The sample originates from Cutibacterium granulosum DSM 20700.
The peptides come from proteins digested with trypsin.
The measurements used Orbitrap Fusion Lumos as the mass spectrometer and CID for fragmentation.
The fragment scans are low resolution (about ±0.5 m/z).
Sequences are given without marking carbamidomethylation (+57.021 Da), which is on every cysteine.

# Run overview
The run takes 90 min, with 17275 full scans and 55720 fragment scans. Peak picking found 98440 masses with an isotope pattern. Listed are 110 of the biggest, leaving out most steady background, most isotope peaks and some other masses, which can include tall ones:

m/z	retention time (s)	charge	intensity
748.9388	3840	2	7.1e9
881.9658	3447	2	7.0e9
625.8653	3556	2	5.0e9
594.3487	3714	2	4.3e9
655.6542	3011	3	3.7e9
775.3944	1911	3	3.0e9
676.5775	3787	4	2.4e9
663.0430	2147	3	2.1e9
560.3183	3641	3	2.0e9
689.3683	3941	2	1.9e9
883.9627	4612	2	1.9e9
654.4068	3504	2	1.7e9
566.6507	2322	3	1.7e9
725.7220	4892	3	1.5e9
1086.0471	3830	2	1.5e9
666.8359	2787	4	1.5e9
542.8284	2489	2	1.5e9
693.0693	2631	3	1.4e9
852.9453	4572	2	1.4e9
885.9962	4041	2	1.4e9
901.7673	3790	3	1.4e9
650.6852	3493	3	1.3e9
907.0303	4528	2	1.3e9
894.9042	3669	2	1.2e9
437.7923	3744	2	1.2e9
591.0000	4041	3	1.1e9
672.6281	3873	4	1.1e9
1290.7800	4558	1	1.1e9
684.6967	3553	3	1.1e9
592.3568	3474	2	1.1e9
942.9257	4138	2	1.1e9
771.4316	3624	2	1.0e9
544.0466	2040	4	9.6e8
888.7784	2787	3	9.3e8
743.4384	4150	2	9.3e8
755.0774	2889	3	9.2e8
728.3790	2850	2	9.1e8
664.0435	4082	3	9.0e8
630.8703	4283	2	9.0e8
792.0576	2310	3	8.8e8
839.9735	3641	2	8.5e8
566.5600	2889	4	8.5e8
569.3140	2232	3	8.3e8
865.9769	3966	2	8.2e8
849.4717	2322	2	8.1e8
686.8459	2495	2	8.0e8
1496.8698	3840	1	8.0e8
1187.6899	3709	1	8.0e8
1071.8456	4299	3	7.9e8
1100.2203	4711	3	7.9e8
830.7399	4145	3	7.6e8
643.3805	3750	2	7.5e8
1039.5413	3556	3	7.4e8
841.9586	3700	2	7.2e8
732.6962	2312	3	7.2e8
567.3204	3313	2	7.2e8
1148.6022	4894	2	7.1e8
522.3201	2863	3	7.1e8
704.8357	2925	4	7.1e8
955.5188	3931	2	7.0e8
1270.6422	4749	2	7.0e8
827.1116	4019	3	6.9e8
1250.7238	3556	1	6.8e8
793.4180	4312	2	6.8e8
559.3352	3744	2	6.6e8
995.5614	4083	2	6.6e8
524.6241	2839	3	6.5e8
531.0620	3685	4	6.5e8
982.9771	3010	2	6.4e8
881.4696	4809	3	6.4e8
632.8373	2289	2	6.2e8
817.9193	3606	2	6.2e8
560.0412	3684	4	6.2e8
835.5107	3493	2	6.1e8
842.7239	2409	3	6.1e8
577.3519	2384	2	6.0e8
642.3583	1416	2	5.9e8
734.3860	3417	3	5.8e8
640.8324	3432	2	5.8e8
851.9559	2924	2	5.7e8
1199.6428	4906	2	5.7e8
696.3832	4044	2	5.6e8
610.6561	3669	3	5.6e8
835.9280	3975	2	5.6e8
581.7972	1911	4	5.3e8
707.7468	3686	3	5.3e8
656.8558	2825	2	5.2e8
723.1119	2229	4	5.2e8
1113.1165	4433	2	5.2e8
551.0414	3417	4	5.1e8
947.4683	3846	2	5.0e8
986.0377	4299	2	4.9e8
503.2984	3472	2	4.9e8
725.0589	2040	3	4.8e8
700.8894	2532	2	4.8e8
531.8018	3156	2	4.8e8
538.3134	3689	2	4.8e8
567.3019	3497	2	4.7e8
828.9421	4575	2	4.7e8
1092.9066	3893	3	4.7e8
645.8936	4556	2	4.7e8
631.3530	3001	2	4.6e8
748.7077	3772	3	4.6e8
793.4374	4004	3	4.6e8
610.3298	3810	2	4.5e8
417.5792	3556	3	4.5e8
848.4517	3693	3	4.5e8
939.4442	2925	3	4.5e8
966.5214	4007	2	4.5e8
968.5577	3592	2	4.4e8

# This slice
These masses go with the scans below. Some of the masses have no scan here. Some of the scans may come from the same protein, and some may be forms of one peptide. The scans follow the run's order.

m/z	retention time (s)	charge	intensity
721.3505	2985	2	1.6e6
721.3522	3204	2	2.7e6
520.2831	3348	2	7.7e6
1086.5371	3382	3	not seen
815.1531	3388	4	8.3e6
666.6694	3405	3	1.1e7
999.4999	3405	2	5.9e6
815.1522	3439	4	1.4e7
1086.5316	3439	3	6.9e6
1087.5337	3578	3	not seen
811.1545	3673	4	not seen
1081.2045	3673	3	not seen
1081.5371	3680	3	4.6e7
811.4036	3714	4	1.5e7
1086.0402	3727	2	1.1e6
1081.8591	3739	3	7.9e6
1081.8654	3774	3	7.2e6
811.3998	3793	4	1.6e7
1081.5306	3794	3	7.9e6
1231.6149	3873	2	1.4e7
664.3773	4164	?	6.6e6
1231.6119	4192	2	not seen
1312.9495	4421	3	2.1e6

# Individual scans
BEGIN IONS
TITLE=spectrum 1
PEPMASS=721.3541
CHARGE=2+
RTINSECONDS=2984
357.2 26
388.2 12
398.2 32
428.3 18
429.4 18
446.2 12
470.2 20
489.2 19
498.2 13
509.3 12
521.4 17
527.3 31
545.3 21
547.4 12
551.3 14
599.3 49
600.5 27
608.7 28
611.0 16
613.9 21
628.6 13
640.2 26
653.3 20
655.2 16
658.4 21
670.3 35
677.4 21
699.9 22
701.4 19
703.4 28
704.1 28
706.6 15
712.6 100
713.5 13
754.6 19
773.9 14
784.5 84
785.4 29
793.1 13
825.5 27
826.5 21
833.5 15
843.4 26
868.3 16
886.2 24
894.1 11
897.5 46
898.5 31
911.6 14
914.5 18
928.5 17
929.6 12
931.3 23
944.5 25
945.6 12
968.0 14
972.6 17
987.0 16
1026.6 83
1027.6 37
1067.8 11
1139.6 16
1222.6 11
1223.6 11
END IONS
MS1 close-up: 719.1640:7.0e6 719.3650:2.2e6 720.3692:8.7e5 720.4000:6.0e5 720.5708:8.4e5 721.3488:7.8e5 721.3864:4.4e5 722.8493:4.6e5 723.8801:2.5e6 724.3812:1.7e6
Match: SGASIELNAELHSN 99%
From: 2,3,4,5-tetrahydropyridine-2,6-dicarboxylate N-succinyltransferase (dapD, A0A9X5R0T3)
Fragment annotation: 712.6 [p-H2O++], 784.5 [y7], 1026.6 [y9], 599.3 [y5], 897.5 [y8], 1027.6 [y9 isotope], 670.3 [y6], 398.2 [b5-H2O], 527.3 [b6-H2O], 898.5 [y8 isotope], 785.4 [y7 isotope], 825.5 [b9-H2O], 843.4 [b9], 357.2 [y3], 545.3 [b6], 658.4 [b7], 613.9 [y11++], 470.2 [y4], 653.3 [y6-NH3], 972.6 [b10], 1139.6 [y10], 388.2 [a5], 1222.6 [b12]

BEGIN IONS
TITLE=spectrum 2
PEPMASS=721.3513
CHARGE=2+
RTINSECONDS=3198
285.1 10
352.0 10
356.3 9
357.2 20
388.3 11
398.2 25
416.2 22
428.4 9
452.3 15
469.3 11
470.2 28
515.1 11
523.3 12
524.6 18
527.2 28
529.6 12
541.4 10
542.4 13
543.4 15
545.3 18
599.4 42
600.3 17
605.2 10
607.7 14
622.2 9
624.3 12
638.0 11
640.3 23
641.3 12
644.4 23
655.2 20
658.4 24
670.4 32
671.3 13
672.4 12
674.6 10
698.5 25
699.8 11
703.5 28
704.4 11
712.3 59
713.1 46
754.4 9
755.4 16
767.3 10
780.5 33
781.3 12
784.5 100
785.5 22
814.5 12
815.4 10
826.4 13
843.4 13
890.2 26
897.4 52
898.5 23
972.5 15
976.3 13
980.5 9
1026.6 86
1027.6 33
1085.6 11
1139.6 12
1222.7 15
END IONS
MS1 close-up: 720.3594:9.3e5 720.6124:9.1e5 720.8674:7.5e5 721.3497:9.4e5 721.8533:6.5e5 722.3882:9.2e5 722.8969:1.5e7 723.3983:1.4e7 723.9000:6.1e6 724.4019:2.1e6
The same precursor as scan 1, but 4 min later. Shared peaks include scan 1's y3, y4, y5, y6, y7, y8, y9 and y10.
Match: SGASIELNAELHSN 99%
From: 2,3,4,5-tetrahydropyridine-2,6-dicarboxylate N-succinyltransferase (dapD, A0A9X5R0T3)
Fragment annotation: 784.5 [y7], 1026.6 [y9], 712.3 [p-H2O++], 897.4 [y8], 599.4 [y5], 1027.6 [y9 isotope], 670.4 [y6], 527.2 [b6-H2O], 470.2 [y4], 398.2 [b5-H2O], 658.4 [b7], 640.3 [b7-H2O], 898.5 [y8 isotope], 785.5 [y7 isotope], 416.2 [b5], 357.2 [y3], 545.3 [b6], 600.3 [y5 isotope], 755.4 [b8-NH3], 1222.7 [b12], 452.3 [y4-H2O], 972.5 [b10], 843.4 [b9], 671.3 [y6 isotope], 826.4 [b9-NH3], 641.3 [b7-H2O isotope], 1139.6 [y10], 388.3 [a5], 1085.6 [b11], 767.3 [y7-NH3], 285.1 [b4-H2O], 754.4 [b8-H2O]

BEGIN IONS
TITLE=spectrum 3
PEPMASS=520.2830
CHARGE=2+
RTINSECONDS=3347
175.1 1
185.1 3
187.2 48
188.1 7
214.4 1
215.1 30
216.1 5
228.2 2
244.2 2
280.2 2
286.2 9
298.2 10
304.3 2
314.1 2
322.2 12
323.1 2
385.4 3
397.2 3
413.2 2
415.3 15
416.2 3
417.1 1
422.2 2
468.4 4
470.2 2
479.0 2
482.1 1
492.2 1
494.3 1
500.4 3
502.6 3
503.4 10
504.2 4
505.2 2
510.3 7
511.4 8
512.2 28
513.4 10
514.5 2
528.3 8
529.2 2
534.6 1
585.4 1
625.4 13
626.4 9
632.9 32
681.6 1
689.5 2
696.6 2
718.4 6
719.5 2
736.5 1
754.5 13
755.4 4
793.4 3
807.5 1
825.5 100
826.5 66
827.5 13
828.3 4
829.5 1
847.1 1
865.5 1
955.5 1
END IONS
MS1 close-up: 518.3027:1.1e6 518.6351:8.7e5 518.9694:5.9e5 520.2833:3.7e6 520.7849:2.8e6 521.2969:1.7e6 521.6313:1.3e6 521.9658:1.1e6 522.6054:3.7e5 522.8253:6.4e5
Match: no reliable match

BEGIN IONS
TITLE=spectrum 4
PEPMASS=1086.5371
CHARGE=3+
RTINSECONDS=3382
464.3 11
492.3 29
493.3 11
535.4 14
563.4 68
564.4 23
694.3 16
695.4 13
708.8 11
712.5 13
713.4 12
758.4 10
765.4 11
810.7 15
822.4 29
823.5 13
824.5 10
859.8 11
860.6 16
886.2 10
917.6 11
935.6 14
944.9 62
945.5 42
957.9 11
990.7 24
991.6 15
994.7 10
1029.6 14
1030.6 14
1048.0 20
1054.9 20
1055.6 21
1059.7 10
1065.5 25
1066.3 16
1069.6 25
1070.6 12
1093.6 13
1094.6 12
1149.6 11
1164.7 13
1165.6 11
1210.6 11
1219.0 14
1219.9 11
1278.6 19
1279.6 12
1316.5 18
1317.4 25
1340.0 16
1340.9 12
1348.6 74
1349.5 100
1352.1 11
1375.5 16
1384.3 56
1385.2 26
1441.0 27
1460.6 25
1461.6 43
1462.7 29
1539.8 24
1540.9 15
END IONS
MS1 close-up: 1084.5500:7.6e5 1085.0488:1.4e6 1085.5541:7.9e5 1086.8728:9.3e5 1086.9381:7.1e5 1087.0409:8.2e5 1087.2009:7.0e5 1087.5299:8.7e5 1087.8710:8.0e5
Match: LGAHLAPGTTVMHEGFVNFNAGTLGASM(+15.99)VEGR 90%
From: 2,3,4,5-tetrahydropyridine-2,6-dicarboxylate N-succinyltransferase (dapD, A0A9X5R0T3)
Fragment annotation: 1348.6 [y26++], 563.4 [b6], 822.4 [y8], 492.3 [b5], 1317.4 [b27-H2O++], 1539.8 [y15], 990.7 [b19++], 564.4 [b6 isotope], 1054.9 [y20++], 1278.6 [y13], 694.3 [y6], 810.7 [b16++], 1540.9 [y15 isotope], 935.6 [y9], 535.4 [a6], 823.5 [y8 isotope], 1093.6 [y11], 1164.7 [y12], 1279.6 [y13 isotope], 1149.6 [b12], 493.3 [b5 isotope], 765.4 [y7], 464.3 [a5], 1165.6 [y12 isotope]

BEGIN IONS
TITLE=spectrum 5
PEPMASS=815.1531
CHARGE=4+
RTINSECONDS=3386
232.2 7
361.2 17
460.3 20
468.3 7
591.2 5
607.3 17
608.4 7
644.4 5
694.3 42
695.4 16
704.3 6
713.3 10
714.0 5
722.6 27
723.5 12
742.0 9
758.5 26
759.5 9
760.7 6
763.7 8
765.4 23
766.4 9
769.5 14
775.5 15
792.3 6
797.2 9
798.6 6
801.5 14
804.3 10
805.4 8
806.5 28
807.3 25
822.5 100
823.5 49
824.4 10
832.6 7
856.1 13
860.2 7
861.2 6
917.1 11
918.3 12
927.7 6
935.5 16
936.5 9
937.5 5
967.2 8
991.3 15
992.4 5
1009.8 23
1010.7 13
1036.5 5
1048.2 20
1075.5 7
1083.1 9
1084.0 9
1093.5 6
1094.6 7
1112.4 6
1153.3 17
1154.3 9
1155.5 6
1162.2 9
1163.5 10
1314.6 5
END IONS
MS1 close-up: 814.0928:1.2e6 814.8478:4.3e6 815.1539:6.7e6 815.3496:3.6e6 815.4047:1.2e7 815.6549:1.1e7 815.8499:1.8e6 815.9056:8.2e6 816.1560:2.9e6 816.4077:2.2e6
Same neutral mass as scan 4, at another charge and at about the same time. Recurring here: that scan's y6, y7, y8, y9 and y11.
Match: LGAHLAPGTTVMHEGFVNFNAGTLGASM(+15.99)VEGR 90%
From: 2,3,4,5-tetrahydropyridine-2,6-dicarboxylate N-succinyltransferase (dapD, A0A9X5R0T3)
Fragment annotation: 822.5 [y8], 823.5 [y8 isotope], 694.3 [y6], 722.6 [b21+++], 1009.8 [b30+++], 765.4 [y7], 460.3 [y4 or b10++], 607.3 [y5], 361.2 [y3], 1153.3 [b23-H2O++], 935.5 [y9], 695.4 [y6 isotope], 801.5 [b16-H2O++ or b9-NH3], 917.1 [b18++], 766.4 [y7 isotope], 1162.2 [b23++], 936.5 [y9 isotope], 1083.1 [b21++], 860.2 [b17++], 1075.5 [y11-H2O], 232.2 [y2], 468.3 [y9++], 608.4 [y5 isotope], 1093.5 [y11], 1036.5 [y10]

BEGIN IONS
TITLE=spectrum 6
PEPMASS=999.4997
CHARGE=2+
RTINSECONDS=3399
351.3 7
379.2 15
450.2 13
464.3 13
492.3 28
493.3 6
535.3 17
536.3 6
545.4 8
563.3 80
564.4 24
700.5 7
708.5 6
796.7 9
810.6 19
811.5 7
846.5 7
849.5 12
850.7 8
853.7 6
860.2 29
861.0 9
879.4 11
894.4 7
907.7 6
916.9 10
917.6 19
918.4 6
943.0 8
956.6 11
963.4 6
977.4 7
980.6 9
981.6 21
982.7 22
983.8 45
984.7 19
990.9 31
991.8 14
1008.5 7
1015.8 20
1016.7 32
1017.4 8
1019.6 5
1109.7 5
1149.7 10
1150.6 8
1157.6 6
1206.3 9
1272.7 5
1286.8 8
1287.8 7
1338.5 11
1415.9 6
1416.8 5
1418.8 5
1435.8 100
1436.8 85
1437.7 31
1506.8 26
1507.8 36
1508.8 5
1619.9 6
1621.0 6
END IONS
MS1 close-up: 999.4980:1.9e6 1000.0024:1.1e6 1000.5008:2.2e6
Compared with scan 4, this peptide measures about 1259.60 Da lighter. The peaks in common include scan 4's b5, b6 and b12.
Match: LGAHLAPGTTVMHEGFVNF 99%
From: 2,3,4,5-tetrahydropyridine-2,6-dicarboxylate N-succinyltransferase (dapD, A0A9X5R0T3)
Fragment annotation: 1435.8 [y13], 1436.8 [y13 isotope], 563.3 [b6], 990.9 [p-H2O++], 860.2 [b17++], 492.3 [b5], 1506.8 [y14], 564.4 [b6 isotope], 810.6 [y15++ or b16++], 535.3 [a6], 379.2 [y3 or b4], 464.3 [a5], 849.5 [y7], 1338.5 [y12], 1149.7 [b12], 916.9 [b18++], 980.6 [y8], 943.0 [y18++], 850.7 [y7 isotope], 545.4 [b6-H2O], 1150.6 [b12 isotope], 1286.8 [b13], 351.3 [a4], 1287.8 [b13 isotope], 963.4 [y8-NH3], 708.5 [b14++], 1415.9 [b14], 493.3 [b5 isotope], 1416.8 [b14 isotope], 1418.8 [y13-NH3]

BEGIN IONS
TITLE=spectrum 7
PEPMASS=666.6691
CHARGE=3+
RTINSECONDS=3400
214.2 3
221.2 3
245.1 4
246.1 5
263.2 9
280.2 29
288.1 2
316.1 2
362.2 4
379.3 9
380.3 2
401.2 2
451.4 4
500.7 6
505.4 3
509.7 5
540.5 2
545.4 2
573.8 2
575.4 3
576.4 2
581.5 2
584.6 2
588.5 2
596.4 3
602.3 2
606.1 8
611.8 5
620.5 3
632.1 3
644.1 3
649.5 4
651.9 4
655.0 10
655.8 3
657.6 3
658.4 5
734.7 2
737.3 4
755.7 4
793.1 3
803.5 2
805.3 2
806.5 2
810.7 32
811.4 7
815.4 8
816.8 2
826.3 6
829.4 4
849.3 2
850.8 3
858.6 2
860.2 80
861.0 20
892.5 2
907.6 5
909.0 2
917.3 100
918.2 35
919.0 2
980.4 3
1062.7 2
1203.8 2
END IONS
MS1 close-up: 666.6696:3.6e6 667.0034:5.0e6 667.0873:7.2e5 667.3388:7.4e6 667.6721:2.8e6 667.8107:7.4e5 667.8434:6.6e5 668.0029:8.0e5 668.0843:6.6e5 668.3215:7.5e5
Same neutral mass as scan 6, at another charge and at about the same time. The peaks in common include that scan's b17++, b18++, y7 and y8.
Match: LGAHLAPGTTVMHEGFVNF 98%
From: 2,3,4,5-tetrahydropyridine-2,6-dicarboxylate N-succinyltransferase (dapD, A0A9X5R0T3)
Fragment annotation: 917.3 [b18++], 860.2 [b17++], 810.7 [b16++ or y15++], 280.2 [y2], 263.2 [y2-NH3], 379.3 [y3 or b4], 214.2 [a3], 980.4 [y8], 575.4 [b12++], 644.1 [b13++], 540.5 [y9++], 849.3 [y7], 545.4 [b6-H2O]

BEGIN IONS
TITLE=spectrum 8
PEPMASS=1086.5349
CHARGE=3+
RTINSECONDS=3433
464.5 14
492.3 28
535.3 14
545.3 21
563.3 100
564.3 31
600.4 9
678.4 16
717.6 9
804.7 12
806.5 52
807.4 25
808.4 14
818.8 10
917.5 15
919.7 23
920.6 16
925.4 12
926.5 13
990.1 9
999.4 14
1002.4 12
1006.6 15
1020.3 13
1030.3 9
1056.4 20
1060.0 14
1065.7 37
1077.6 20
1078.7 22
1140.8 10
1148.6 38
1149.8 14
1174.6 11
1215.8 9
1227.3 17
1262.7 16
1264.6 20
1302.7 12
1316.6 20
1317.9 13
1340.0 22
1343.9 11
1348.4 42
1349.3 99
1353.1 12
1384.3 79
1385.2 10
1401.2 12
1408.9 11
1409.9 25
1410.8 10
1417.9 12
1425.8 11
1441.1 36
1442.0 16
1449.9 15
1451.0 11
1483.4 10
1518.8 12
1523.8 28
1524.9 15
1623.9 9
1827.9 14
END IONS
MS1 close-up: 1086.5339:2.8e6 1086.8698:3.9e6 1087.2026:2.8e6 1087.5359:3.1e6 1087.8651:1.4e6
Same precursor as scan 4. A modification may sit on another residue here, which would move the fragments between the two sites. The peaks in common include that scan's b5, b6 and y26++.
Match: LGAHLAPGTTVM(+15.99)HEGFVNFNAGTLGASMVEGR 90%
From: 2,3,4,5-tetrahydropyridine-2,6-dicarboxylate N-succinyltransferase (dapD, A0A9X5R0T3)
Fragment annotation: 563.3 [b6], 806.5 [y8], 1348.4 [y26++], 1148.6 [y12], 564.3 [b6 isotope], 1523.8 [y15], 492.3 [b5], 807.4 [y8 isotope], 1409.9 [y14], 919.7 [b10 or y9], 545.3 [b6-H2O], 1077.6 [y11], 678.4 [y6], 1262.7 [y13], 1524.9 [y15 isotope], 1006.6 [y29+++], 925.4 [b18++], 1302.7 [b13], 1410.8 [y14 isotope], 1030.3 [y30+++], 717.6 [b8]

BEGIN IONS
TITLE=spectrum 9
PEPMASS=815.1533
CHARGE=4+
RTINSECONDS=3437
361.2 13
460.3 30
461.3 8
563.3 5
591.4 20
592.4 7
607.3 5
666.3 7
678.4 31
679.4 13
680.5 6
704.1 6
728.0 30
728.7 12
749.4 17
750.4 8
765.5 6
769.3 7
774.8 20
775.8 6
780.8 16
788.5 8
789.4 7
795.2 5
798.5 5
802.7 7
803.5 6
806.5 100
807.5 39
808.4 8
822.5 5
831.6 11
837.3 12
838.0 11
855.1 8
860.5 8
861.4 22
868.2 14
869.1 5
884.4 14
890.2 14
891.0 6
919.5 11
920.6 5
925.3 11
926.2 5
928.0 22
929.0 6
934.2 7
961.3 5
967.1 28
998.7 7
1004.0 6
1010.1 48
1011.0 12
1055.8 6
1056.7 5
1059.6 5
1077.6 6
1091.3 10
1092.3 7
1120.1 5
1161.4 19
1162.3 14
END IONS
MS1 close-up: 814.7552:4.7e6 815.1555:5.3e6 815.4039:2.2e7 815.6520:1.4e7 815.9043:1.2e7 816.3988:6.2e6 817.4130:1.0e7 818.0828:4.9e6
The same neutral mass as scan 8, at another charge and at about the same time. Shared peaks include scan 8's b6, b18++, y6, y8 and y11.
Match: LGAHLAPGTTVM(+15.99)HEGFVNFNAGTLGASMVEGR 90%
From: 2,3,4,5-tetrahydropyridine-2,6-dicarboxylate N-succinyltransferase (dapD, A0A9X5R0T3)
Fragment annotation: 806.5 [y8], 807.5 [y8 isotope], 678.4 [y6], 460.3 [y4], 728.0 [b21+++], 591.4 [y5], 749.4 [y7], 780.8 [y22+++ or b23+++], 890.2 [b27+++], 868.2 [b17++], 361.2 [y3], 679.4 [y6 isotope], 837.3 [b25+++], 919.5 [y9 or b10], 925.3 [b18++], 1091.3 [b21++], 461.3 [y4 isotope], 788.5 [y8-H2O], 750.4 [y7 isotope], 998.7 [b19++], 592.4 [y5 isotope], 1055.8 [b20++], 1077.6 [y11], 1059.6 [y11-H2O], 563.3 [b6]

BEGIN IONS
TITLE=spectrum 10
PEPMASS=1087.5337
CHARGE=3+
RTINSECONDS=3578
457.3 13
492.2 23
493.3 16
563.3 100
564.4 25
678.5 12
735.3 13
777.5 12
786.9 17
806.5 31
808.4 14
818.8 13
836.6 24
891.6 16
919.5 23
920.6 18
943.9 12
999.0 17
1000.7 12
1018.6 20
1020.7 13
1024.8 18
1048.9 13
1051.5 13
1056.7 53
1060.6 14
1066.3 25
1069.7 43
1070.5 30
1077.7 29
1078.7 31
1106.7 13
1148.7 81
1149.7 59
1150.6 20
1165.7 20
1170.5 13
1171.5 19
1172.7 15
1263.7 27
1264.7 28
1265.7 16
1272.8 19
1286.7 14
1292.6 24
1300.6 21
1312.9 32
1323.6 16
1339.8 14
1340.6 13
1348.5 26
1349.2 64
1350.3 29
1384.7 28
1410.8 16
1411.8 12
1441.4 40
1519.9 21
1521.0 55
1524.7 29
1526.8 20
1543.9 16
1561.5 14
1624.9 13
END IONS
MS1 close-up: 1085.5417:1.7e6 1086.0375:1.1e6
Match: LGAHLAPGTTVM(+15.99)HEGFVNFN(+0.98)AGTLGASMVEGR with an M+2 precursor 75%; alternatively LGAHLAPGTTVM(+15.99)HEGFVN(+0.98)FNAGTLGASMVEGR with an M+2 precursor 15%
From: 2,3,4,5-tetrahydropyridine-2,6-dicarboxylate N-succinyltransferase (dapD, A0A9X5R0T3)
Fragment annotation under the best match: 563.3 [b6], 1148.7 [y12], 1149.7 [y12 isotope], 806.5 [y8], 1524.7 [y15], 1077.7 [y11], 1263.7 [y13], 564.4 [b6 isotope], 492.2 [b5], 919.5 [y9 or b10], 1018.6 [b11], 1165.7 [b12], 999.0 [b19++], 891.6 [a10], 1410.8 [y14], 1060.6 [y11-NH3], 1020.7 [y10], 1170.5 [y22++ or b23++], 818.8 [b16++ or b24+++], 1411.8 [y14 isotope], 678.5 [y6]

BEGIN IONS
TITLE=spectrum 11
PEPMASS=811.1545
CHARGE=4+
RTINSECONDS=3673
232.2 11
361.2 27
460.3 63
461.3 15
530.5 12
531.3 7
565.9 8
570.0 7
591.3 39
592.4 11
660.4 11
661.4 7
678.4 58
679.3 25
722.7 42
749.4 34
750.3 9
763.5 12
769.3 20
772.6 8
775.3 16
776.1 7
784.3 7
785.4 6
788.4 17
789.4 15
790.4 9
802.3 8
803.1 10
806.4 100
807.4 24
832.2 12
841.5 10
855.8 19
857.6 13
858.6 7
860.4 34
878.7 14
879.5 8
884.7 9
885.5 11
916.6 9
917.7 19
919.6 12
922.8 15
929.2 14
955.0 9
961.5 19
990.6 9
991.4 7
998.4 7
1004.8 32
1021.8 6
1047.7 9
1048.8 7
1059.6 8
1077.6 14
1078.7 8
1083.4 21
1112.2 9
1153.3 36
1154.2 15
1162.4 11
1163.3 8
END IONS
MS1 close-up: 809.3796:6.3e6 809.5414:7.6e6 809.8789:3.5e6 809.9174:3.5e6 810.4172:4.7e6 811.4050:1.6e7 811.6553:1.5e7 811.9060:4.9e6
Compared with scan 8, the neutral mass is about 15.99 Da lighter. The peaks in common include that scan's y6, y8 and y11.
Match: LGAHLAPGTTVMHEGFVNFNAGTLGASMVEGR 99%
From: 2,3,4,5-tetrahydropyridine-2,6-dicarboxylate N-succinyltransferase (dapD, A0A9X5R0T3)
Fragment annotation: 806.4 [y8], 460.3 [y4], 678.4 [y6], 722.7 [b21+++], 591.3 [y5], 1153.3 [b23-H2O++ or y22-H2O++], 860.4 [b17++], 749.4 [y7], 361.2 [y3], 679.3 [y6 isotope], 807.4 [y8 isotope], 961.5 [b29+++], 788.4 [y8-H2O], 775.3 [y22+++ or b23+++], 461.3 [y4 isotope], 1077.6 [y11], 919.6 [b10 or y9], 660.4 [b7 or y6-H2O], 885.5 [y17++], 232.2 [y2], 592.4 [y5 isotope], 1162.4 [y22++ or b23++], 990.6 [b19++ or a11], 750.3 [y7 isotope], 1047.7 [b20++], 1078.7 [y11 isotope], 1059.6 [y11-H2O]

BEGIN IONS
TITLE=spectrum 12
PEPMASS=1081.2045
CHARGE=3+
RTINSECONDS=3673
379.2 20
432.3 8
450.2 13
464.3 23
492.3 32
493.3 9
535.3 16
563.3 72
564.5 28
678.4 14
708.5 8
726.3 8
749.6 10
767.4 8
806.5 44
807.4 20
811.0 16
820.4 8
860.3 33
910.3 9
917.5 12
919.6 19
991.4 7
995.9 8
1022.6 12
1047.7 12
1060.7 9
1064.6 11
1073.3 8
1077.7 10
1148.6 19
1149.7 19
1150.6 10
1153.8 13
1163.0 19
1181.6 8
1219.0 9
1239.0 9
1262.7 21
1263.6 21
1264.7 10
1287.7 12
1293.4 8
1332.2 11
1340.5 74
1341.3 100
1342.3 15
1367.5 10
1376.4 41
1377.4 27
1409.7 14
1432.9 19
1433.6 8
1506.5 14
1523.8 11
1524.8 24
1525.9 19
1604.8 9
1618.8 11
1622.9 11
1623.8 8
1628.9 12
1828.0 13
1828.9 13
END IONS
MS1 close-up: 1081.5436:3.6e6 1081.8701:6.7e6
The same neutral mass as scan 11, in a different charge state and at about the same time. Recurring here: scan 11's b17++, b20++, y6, y7, y8 and y11.
Match: LGAHLAPGTTVMHEGFVNFNAGTLGASMVEGR 90%
From: 2,3,4,5-tetrahydropyridine-2,6-dicarboxylate N-succinyltransferase (dapD, A0A9X5R0T3)
Fragment annotation: 1340.5 [y26++], 563.3 [b6], 806.5 [y8], 860.3 [b17++], 492.3 [b5], 564.5 [b6 isotope], 464.3 [a5], 1262.7 [y13], 807.4 [y8 isotope], 379.2 [b4], 1148.6 [y12], 919.6 [b10 or y9], 1409.7 [y14], 678.4 [y6], 1047.7 [b20++], 1622.9 [y16], 1523.8 [y15], 1077.7 [y11], 749.6 [y7], 1219.0 [b24++], 1604.8 [y16-H2O], 493.3 [b5 isotope], 708.5 [b14++], 1623.8 [y16 isotope]

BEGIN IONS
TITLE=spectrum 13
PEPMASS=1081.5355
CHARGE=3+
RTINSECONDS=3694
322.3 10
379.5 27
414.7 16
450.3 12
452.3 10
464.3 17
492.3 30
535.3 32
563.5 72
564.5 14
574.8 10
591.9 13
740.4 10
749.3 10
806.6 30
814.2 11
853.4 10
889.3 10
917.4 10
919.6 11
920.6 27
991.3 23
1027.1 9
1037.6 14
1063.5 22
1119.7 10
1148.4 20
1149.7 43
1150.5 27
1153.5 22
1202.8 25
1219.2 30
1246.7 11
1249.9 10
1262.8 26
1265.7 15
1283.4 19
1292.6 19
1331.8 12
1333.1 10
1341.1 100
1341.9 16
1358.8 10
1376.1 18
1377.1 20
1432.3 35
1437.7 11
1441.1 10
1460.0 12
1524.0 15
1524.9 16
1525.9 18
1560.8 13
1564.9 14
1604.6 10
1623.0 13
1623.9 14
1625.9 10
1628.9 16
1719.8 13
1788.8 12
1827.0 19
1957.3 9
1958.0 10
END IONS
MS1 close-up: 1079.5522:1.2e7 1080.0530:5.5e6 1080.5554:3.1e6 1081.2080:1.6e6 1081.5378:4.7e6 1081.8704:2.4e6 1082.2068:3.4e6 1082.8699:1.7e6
Compared with scan 12, the neutral mass is about 0.99 Da heavier. The peaks in common include that scan's b4, b5, b6, b24++, y7, y8 and y13.
Match: LGAHLAPGTTVMHEGFVN(+0.98)FNAGTLGASMVEGR 60%; alternatively LGAHLAPGTTVMHEGFVNFN(+0.98)AGTLGASMVEGR 15%; alternatively LGAHLAPGTTVMHEGFVNFNAGTLGASMVEGR with an M+1 precursor 15%
From: 2,3,4,5-tetrahydropyridine-2,6-dicarboxylate N-succinyltransferase (dapD, A0A9X5R0T3)
Fragment annotation under the best match: 1341.1 [y26++], 563.5 [b6], 1149.7 [b12], 806.6 [y8], 492.3 [b5], 1219.2 [b24++], 379.5 [b4], 1262.8 [y13], 991.3 [b19++], 1283.4 [b26++ or y25-H2O++], 1376.1 [y27++], 1525.9 [b31-H2O++], 1524.9 [y15], 1623.9 [y16], 564.5 [b6 isotope], 1331.8 [y26-H2O++], 919.6 [y9 or b10], 749.3 [y7], 917.4 [b18++]

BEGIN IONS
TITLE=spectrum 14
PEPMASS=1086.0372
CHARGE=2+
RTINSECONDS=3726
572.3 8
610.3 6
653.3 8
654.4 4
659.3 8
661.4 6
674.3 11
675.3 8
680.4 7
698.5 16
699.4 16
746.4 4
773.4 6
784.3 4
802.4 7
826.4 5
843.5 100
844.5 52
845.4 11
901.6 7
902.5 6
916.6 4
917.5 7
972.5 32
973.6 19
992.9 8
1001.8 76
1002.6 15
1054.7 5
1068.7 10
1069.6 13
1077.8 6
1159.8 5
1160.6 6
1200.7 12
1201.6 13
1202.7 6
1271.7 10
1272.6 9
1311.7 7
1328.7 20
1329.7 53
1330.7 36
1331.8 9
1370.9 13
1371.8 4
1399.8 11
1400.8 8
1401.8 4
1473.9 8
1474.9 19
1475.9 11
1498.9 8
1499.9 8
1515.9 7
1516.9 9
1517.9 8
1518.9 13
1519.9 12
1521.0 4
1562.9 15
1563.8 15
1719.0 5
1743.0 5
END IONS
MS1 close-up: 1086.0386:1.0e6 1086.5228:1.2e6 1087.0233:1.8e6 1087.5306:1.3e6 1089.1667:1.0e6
Match: unknown

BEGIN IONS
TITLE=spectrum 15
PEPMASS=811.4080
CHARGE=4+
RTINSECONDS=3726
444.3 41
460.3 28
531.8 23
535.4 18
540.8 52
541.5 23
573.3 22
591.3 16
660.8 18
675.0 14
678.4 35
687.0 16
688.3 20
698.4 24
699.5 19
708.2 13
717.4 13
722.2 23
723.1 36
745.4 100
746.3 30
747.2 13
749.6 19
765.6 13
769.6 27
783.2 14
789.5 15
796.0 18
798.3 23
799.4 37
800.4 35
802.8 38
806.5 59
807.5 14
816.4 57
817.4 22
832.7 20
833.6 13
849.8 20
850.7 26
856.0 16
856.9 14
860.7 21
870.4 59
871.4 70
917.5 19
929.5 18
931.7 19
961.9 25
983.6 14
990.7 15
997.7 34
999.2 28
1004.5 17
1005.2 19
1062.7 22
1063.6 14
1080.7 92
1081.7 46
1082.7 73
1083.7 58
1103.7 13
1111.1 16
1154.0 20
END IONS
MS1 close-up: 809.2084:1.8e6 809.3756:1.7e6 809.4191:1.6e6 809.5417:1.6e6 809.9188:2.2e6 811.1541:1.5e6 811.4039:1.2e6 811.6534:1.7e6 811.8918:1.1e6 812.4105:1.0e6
Match: LGAHLAPGTTVMHEGFVNFNAGTLGASMVEGR with an M+1 precursor 90%; alternatively LGAHLAPGTTVMHEGFVN(+0.98)FNAGTLGASMVEGR 5%
From: 2,3,4,5-tetrahydropyridine-2,6-dicarboxylate N-succinyltransferase (dapD, A0A9X5R0T3)
Fragment annotation under the best match: 806.5 [y8], 540.8 [b16+++], 678.4 [y6], 460.3 [y4], 573.3 [y5-H2O], 749.6 [y7], 591.3 [y5], 990.7 [b19++ or a11], 789.5 [y8-NH3], 807.5 [y8 isotope], 717.4 [b8]

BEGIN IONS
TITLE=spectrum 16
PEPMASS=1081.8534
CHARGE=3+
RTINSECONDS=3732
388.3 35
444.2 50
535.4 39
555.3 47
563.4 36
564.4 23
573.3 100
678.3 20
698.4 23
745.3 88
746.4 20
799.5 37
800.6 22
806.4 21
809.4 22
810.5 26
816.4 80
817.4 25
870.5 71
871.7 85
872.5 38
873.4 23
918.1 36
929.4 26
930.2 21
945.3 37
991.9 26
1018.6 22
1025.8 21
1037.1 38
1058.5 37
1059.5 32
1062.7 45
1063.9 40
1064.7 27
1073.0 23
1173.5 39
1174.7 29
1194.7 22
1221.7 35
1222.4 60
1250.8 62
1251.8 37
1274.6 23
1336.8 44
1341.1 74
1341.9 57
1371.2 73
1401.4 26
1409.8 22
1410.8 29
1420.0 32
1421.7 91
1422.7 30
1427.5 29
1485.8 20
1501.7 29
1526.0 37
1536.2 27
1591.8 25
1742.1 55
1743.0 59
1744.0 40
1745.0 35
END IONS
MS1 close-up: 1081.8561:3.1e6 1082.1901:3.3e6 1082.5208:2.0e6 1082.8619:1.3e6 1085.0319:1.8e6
Compared with scan 12, the neutral mass is about 1.95 Da heavier. Recurring here: that scan's b6, y6 and y8.
Match: LGAHLAPGTTVMHEGFVN(+0.98)FN(+0.98)AGTLGASMVEGR 85%
From: 2,3,4,5-tetrahydropyridine-2,6-dicarboxylate N-succinyltransferase (dapD, A0A9X5R0T3)
Fragment annotation: 1341.1 [y26++], 563.4 [b6], 1501.7 [y29++], 1410.8 [y14], 810.5 [b16++], 1274.6 [b26-H2O++], 1018.6 [b11], 809.4 [y23+++], 806.4 [y8], 678.3 [y6]

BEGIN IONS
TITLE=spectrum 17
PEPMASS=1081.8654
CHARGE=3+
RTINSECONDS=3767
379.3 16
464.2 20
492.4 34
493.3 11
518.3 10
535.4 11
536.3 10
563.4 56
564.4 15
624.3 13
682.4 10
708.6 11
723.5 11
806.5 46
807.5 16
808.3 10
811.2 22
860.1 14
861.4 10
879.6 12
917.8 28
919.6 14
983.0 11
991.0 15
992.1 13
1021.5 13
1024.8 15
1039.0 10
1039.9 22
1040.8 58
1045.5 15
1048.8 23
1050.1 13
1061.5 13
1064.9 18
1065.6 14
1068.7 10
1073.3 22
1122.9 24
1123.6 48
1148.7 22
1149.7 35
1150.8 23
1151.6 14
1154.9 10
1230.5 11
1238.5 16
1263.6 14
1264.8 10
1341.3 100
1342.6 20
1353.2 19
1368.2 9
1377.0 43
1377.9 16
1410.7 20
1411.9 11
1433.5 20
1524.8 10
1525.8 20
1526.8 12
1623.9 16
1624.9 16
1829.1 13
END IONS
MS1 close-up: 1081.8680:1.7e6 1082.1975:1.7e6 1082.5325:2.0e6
Same precursor as scan 16. Shared peaks include scan 16's b6, y8, y14 and y26++.
Match: LGAHLAPGTTVMHEGFVN(+0.98)FN(+0.98)AGTLGASMVEGR 75%
From: 2,3,4,5-tetrahydropyridine-2,6-dicarboxylate N-succinyltransferase (dapD, A0A9X5R0T3), if the peptide is right
Fragment annotation: 1341.3 [y26++], 563.4 [b6], 806.5 [y8], 1377.0 [y27++], 1149.7 [b12], 492.4 [b5], 917.8 [b18++], 1048.8 [b20++], 1150.8 [b12 isotope], 1148.7 [y12], 1410.7 [y14], 1433.5 [y28++ or b29-H2O++], 1525.8 [y15], 807.5 [y8 isotope], 379.3 [b4], 991.0 [b19++], 564.4 [b6 isotope], 860.1 [b17++], 1263.6 [y13], 919.6 [b10 or y9], 1829.1 [y18], 1526.8 [y15 isotope], 535.4 [a6], 493.3 [b5 isotope], 1411.9 [y14 isotope], 708.6 [b14++], 1264.8 [y13 isotope]

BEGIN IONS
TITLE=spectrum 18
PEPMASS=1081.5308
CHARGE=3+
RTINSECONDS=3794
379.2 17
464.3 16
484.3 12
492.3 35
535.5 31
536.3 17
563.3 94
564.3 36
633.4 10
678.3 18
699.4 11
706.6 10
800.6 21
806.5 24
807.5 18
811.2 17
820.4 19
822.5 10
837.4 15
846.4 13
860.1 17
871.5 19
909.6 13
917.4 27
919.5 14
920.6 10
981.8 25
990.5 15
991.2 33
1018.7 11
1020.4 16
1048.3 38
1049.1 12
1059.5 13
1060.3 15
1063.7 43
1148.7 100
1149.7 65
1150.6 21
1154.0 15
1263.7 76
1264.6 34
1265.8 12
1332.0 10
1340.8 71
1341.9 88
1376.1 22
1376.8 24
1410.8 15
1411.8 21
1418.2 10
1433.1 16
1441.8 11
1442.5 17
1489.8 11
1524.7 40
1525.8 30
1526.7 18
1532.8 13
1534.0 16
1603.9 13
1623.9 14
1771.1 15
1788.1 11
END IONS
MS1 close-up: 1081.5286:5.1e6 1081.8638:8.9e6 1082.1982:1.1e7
Compared with scan 16, the neutral mass is about 0.97 Da lighter. The peaks in common include scan 16's b6, b11, y6, y8, y14 and y26++.
Match: LGAHLAPGTTVMHEGFVNFN(+0.98)AGTLGASMVEGR 95%
From: 2,3,4,5-tetrahydropyridine-2,6-dicarboxylate N-succinyltransferase (dapD, A0A9X5R0T3)
Fragment annotation: 1148.7 [y12], 563.3 [b6], 1263.7 [y13 or y24++], 1340.8 [y26++], 1524.7 [y15], 1048.3 [b20++], 564.3 [b6 isotope], 492.3 [b5], 1525.8 [y15 isotope], 917.4 [b18++], 981.8 [b19-H2O++], 806.5 [y8], 1376.1 [y27++], 800.6 [b9-H2O], 678.3 [y6], 860.1 [b17++], 379.2 [b4], 464.3 [a5], 1020.4 [y10], 1410.8 [y14], 990.5 [b19++], 919.5 [y9 or b10], 1623.9 [y16], 1059.5 [y11-H2O], 1441.8 [b29++], 1018.7 [b11]

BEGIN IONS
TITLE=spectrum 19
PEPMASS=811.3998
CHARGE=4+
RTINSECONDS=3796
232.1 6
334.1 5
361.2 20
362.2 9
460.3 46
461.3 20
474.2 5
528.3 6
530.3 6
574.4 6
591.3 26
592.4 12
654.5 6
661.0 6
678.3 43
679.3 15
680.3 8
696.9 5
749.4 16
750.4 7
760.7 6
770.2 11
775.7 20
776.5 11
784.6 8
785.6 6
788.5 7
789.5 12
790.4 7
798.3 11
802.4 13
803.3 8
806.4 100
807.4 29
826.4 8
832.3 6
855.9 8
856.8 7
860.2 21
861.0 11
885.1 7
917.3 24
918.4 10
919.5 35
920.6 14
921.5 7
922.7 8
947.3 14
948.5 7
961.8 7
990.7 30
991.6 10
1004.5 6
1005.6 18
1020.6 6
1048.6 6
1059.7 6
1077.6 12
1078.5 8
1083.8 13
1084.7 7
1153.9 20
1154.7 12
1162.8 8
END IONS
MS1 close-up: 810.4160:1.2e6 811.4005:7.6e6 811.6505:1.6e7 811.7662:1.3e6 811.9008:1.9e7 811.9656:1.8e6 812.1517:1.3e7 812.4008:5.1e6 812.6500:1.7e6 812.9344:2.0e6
Match: LGAHLAPGTTVMHEGFVN(+0.98)FNAGTLGASMVEGR 30%; alternatively LGAHLAPGTTVMHEGFVNFN(+0.98)AGTLGASMVEGR 10%
From: 2,3,4,5-tetrahydropyridine-2,6-dicarboxylate N-succinyltransferase (dapD, A0A9X5R0T3), if the peptide is right
Fragment annotation under the best match: 806.4 [y8], 460.3 [y4], 678.3 [y6], 919.5 [y9 or b10], 807.4 [y8 isotope], 591.3 [y5], 860.2 [b17++], 361.2 [y3], 775.7 [y22+++ or b23+++], 749.4 [y7], 679.3 [y6 isotope], 1083.8 [b21++], 789.5 [y8-NH3], 592.4 [y5 isotope], 1077.6 [y11], 855.9 [b26+++ or y25-H2O+++], 1078.5 [y11 isotope], 790.4 [y8-NH3 isotope], 750.4 [y7 isotope], 788.5 [y8-H2O], 1020.6 [y10], 232.1 [y2]

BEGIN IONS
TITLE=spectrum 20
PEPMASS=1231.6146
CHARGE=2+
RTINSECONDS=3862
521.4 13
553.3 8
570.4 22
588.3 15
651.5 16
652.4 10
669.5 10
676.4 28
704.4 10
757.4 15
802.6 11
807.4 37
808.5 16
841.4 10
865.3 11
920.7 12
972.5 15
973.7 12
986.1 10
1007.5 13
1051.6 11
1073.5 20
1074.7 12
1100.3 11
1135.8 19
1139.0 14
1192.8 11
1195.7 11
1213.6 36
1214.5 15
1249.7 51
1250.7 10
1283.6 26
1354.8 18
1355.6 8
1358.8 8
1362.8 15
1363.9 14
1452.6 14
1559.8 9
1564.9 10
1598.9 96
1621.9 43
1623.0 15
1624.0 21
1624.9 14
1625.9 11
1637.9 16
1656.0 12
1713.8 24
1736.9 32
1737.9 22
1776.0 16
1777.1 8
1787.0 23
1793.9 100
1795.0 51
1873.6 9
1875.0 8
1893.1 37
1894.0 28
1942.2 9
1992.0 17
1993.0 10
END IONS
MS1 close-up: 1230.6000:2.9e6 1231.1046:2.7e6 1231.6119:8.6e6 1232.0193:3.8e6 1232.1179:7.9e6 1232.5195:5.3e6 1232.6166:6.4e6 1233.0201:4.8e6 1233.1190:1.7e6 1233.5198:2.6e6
Match: VSQGVVVGN(+0.98)GSDIGGGASIMGTLSGGGK 98%
From: 2,3,4,5-tetrahydropyridine-2,6-dicarboxylate N-succinyltransferase (dapD, A0A9X5R0T3)
Fragment annotation: 1793.9 [y21], 1249.7 [y15], 1795.0 [y21 isotope], 1621.9 [y19], 1893.1 [y22], 807.4 [y9], 1213.6 [b13], 1736.9 [y20], 1894.0 [y22 isotope], 676.4 [y8], 1787.0 [b20], 570.4 [b6], 1737.9 [y20 isotope], 1992.0 [y23], 1637.9 [b19-H2O], 651.5 [b7-H2O], 808.5 [y9 isotope], 1214.5 [b13 isotope], 1362.8 [y16], 1623.0 [y19 isotope], 1363.9 [y16 isotope], 1007.5 [y11], 1656.0 [b19], 1195.7 [b13-H2O], 669.5 [b7], 1993.0 [y23 isotope], 1564.9 [y18], 1250.7 [y15 isotope], 553.3 [b6-NH3], 1875.0 [y22-H2O]

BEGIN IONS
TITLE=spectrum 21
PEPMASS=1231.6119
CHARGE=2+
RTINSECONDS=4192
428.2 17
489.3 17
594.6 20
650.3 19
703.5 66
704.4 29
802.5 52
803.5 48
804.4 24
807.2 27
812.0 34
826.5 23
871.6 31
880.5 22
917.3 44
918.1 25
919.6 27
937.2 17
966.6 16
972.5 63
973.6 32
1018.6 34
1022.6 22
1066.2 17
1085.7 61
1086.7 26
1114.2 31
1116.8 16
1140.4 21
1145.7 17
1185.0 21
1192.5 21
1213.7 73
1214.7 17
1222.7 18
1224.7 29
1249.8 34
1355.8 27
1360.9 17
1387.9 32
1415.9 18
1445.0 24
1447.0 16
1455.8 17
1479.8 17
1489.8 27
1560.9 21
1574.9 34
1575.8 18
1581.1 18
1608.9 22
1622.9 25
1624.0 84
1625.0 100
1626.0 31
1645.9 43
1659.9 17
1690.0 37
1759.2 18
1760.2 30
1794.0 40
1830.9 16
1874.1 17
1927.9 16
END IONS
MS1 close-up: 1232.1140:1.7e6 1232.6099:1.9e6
Match: not identified

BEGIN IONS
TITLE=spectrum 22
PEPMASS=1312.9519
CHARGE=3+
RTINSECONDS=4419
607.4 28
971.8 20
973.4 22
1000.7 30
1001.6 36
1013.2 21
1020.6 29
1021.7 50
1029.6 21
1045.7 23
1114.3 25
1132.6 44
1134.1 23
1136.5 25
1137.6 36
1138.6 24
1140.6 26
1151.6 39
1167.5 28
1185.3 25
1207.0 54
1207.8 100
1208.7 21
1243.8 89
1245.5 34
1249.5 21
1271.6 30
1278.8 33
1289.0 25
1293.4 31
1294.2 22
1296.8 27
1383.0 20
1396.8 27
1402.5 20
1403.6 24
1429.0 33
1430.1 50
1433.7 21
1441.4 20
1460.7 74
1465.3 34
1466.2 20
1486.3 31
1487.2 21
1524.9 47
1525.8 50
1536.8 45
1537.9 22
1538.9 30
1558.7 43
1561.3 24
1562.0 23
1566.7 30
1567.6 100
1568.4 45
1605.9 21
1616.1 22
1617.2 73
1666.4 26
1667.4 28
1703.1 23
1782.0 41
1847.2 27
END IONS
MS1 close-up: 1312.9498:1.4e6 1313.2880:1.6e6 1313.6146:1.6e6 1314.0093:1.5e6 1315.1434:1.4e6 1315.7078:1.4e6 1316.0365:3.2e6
Match: no reliable match

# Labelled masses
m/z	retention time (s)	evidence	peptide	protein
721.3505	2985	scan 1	SGASIELNAELHSN	dapD
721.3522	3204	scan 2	SGASIELNAELHSN	dapD
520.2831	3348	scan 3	unlabelled	-
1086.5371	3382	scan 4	LGAHLAPGTTVMHEGFVNFNAGTLGASM(+15.99)VEGR	dapD
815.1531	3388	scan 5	LGAHLAPGTTVMHEGFVNFNAGTLGASM(+15.99)VEGR	dapD
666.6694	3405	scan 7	LGAHLAPGTTVMHEGFVNF	dapD
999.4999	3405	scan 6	LGAHLAPGTTVMHEGFVNF	dapD
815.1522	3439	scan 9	LGAHLAPGTTVM(+15.99)HEGFVNFNAGTLGASMVEGR	dapD
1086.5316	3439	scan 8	LGAHLAPGTTVM(+15.99)HEGFVNFNAGTLGASMVEGR	dapD
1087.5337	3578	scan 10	LGAHLAPGTTVM(+15.99)HEGFVNFN(+0.98)AGTLGASMVEGR with an M+2 precursor (uncertain)	dapD
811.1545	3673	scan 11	LGAHLAPGTTVMHEGFVNFNAGTLGASMVEGR	dapD
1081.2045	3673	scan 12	LGAHLAPGTTVMHEGFVNFNAGTLGASMVEGR	dapD
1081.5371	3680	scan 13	LGAHLAPGTTVMHEGFVN(+0.98)FNAGTLGASMVEGR (uncertain)	dapD
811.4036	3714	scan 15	LGAHLAPGTTVMHEGFVNFNAGTLGASMVEGR with an M+1 precursor	dapD
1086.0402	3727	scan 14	unlabelled	-
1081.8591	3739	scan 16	LGAHLAPGTTVMHEGFVN(+0.98)FN(+0.98)AGTLGASMVEGR	dapD
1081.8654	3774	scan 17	LGAHLAPGTTVMHEGFVN(+0.98)FN(+0.98)AGTLGASMVEGR (uncertain)	dapD, if the peptide is right
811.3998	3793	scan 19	LGAHLAPGTTVMHEGFVN(+0.98)FNAGTLGASMVEGR (only a guess)	dapD, if the peptide is right
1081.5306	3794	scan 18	LGAHLAPGTTVMHEGFVNFN(+0.98)AGTLGASMVEGR	dapD
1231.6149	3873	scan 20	VSQGVVVGN(+0.98)GSDIGGGASIMGTLSGGGK	dapD
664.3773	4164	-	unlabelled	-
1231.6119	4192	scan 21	unlabelled	-
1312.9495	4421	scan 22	unlabelled	-

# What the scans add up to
- Scans 1, 2, 4, 5, 6, 7, 8, 9, 10, 11, 12, 13, 15, 16, 18 and 20: 4 peptides of 2,3,4,5-tetrahydropyridine-2,6-dicarboxylate N-succinyltransferase (dapD, A0A9X5R0T3). These scans cover residues 168-227 and 302-315 of its 315 residues. Scans 17 and 19 may belong here too.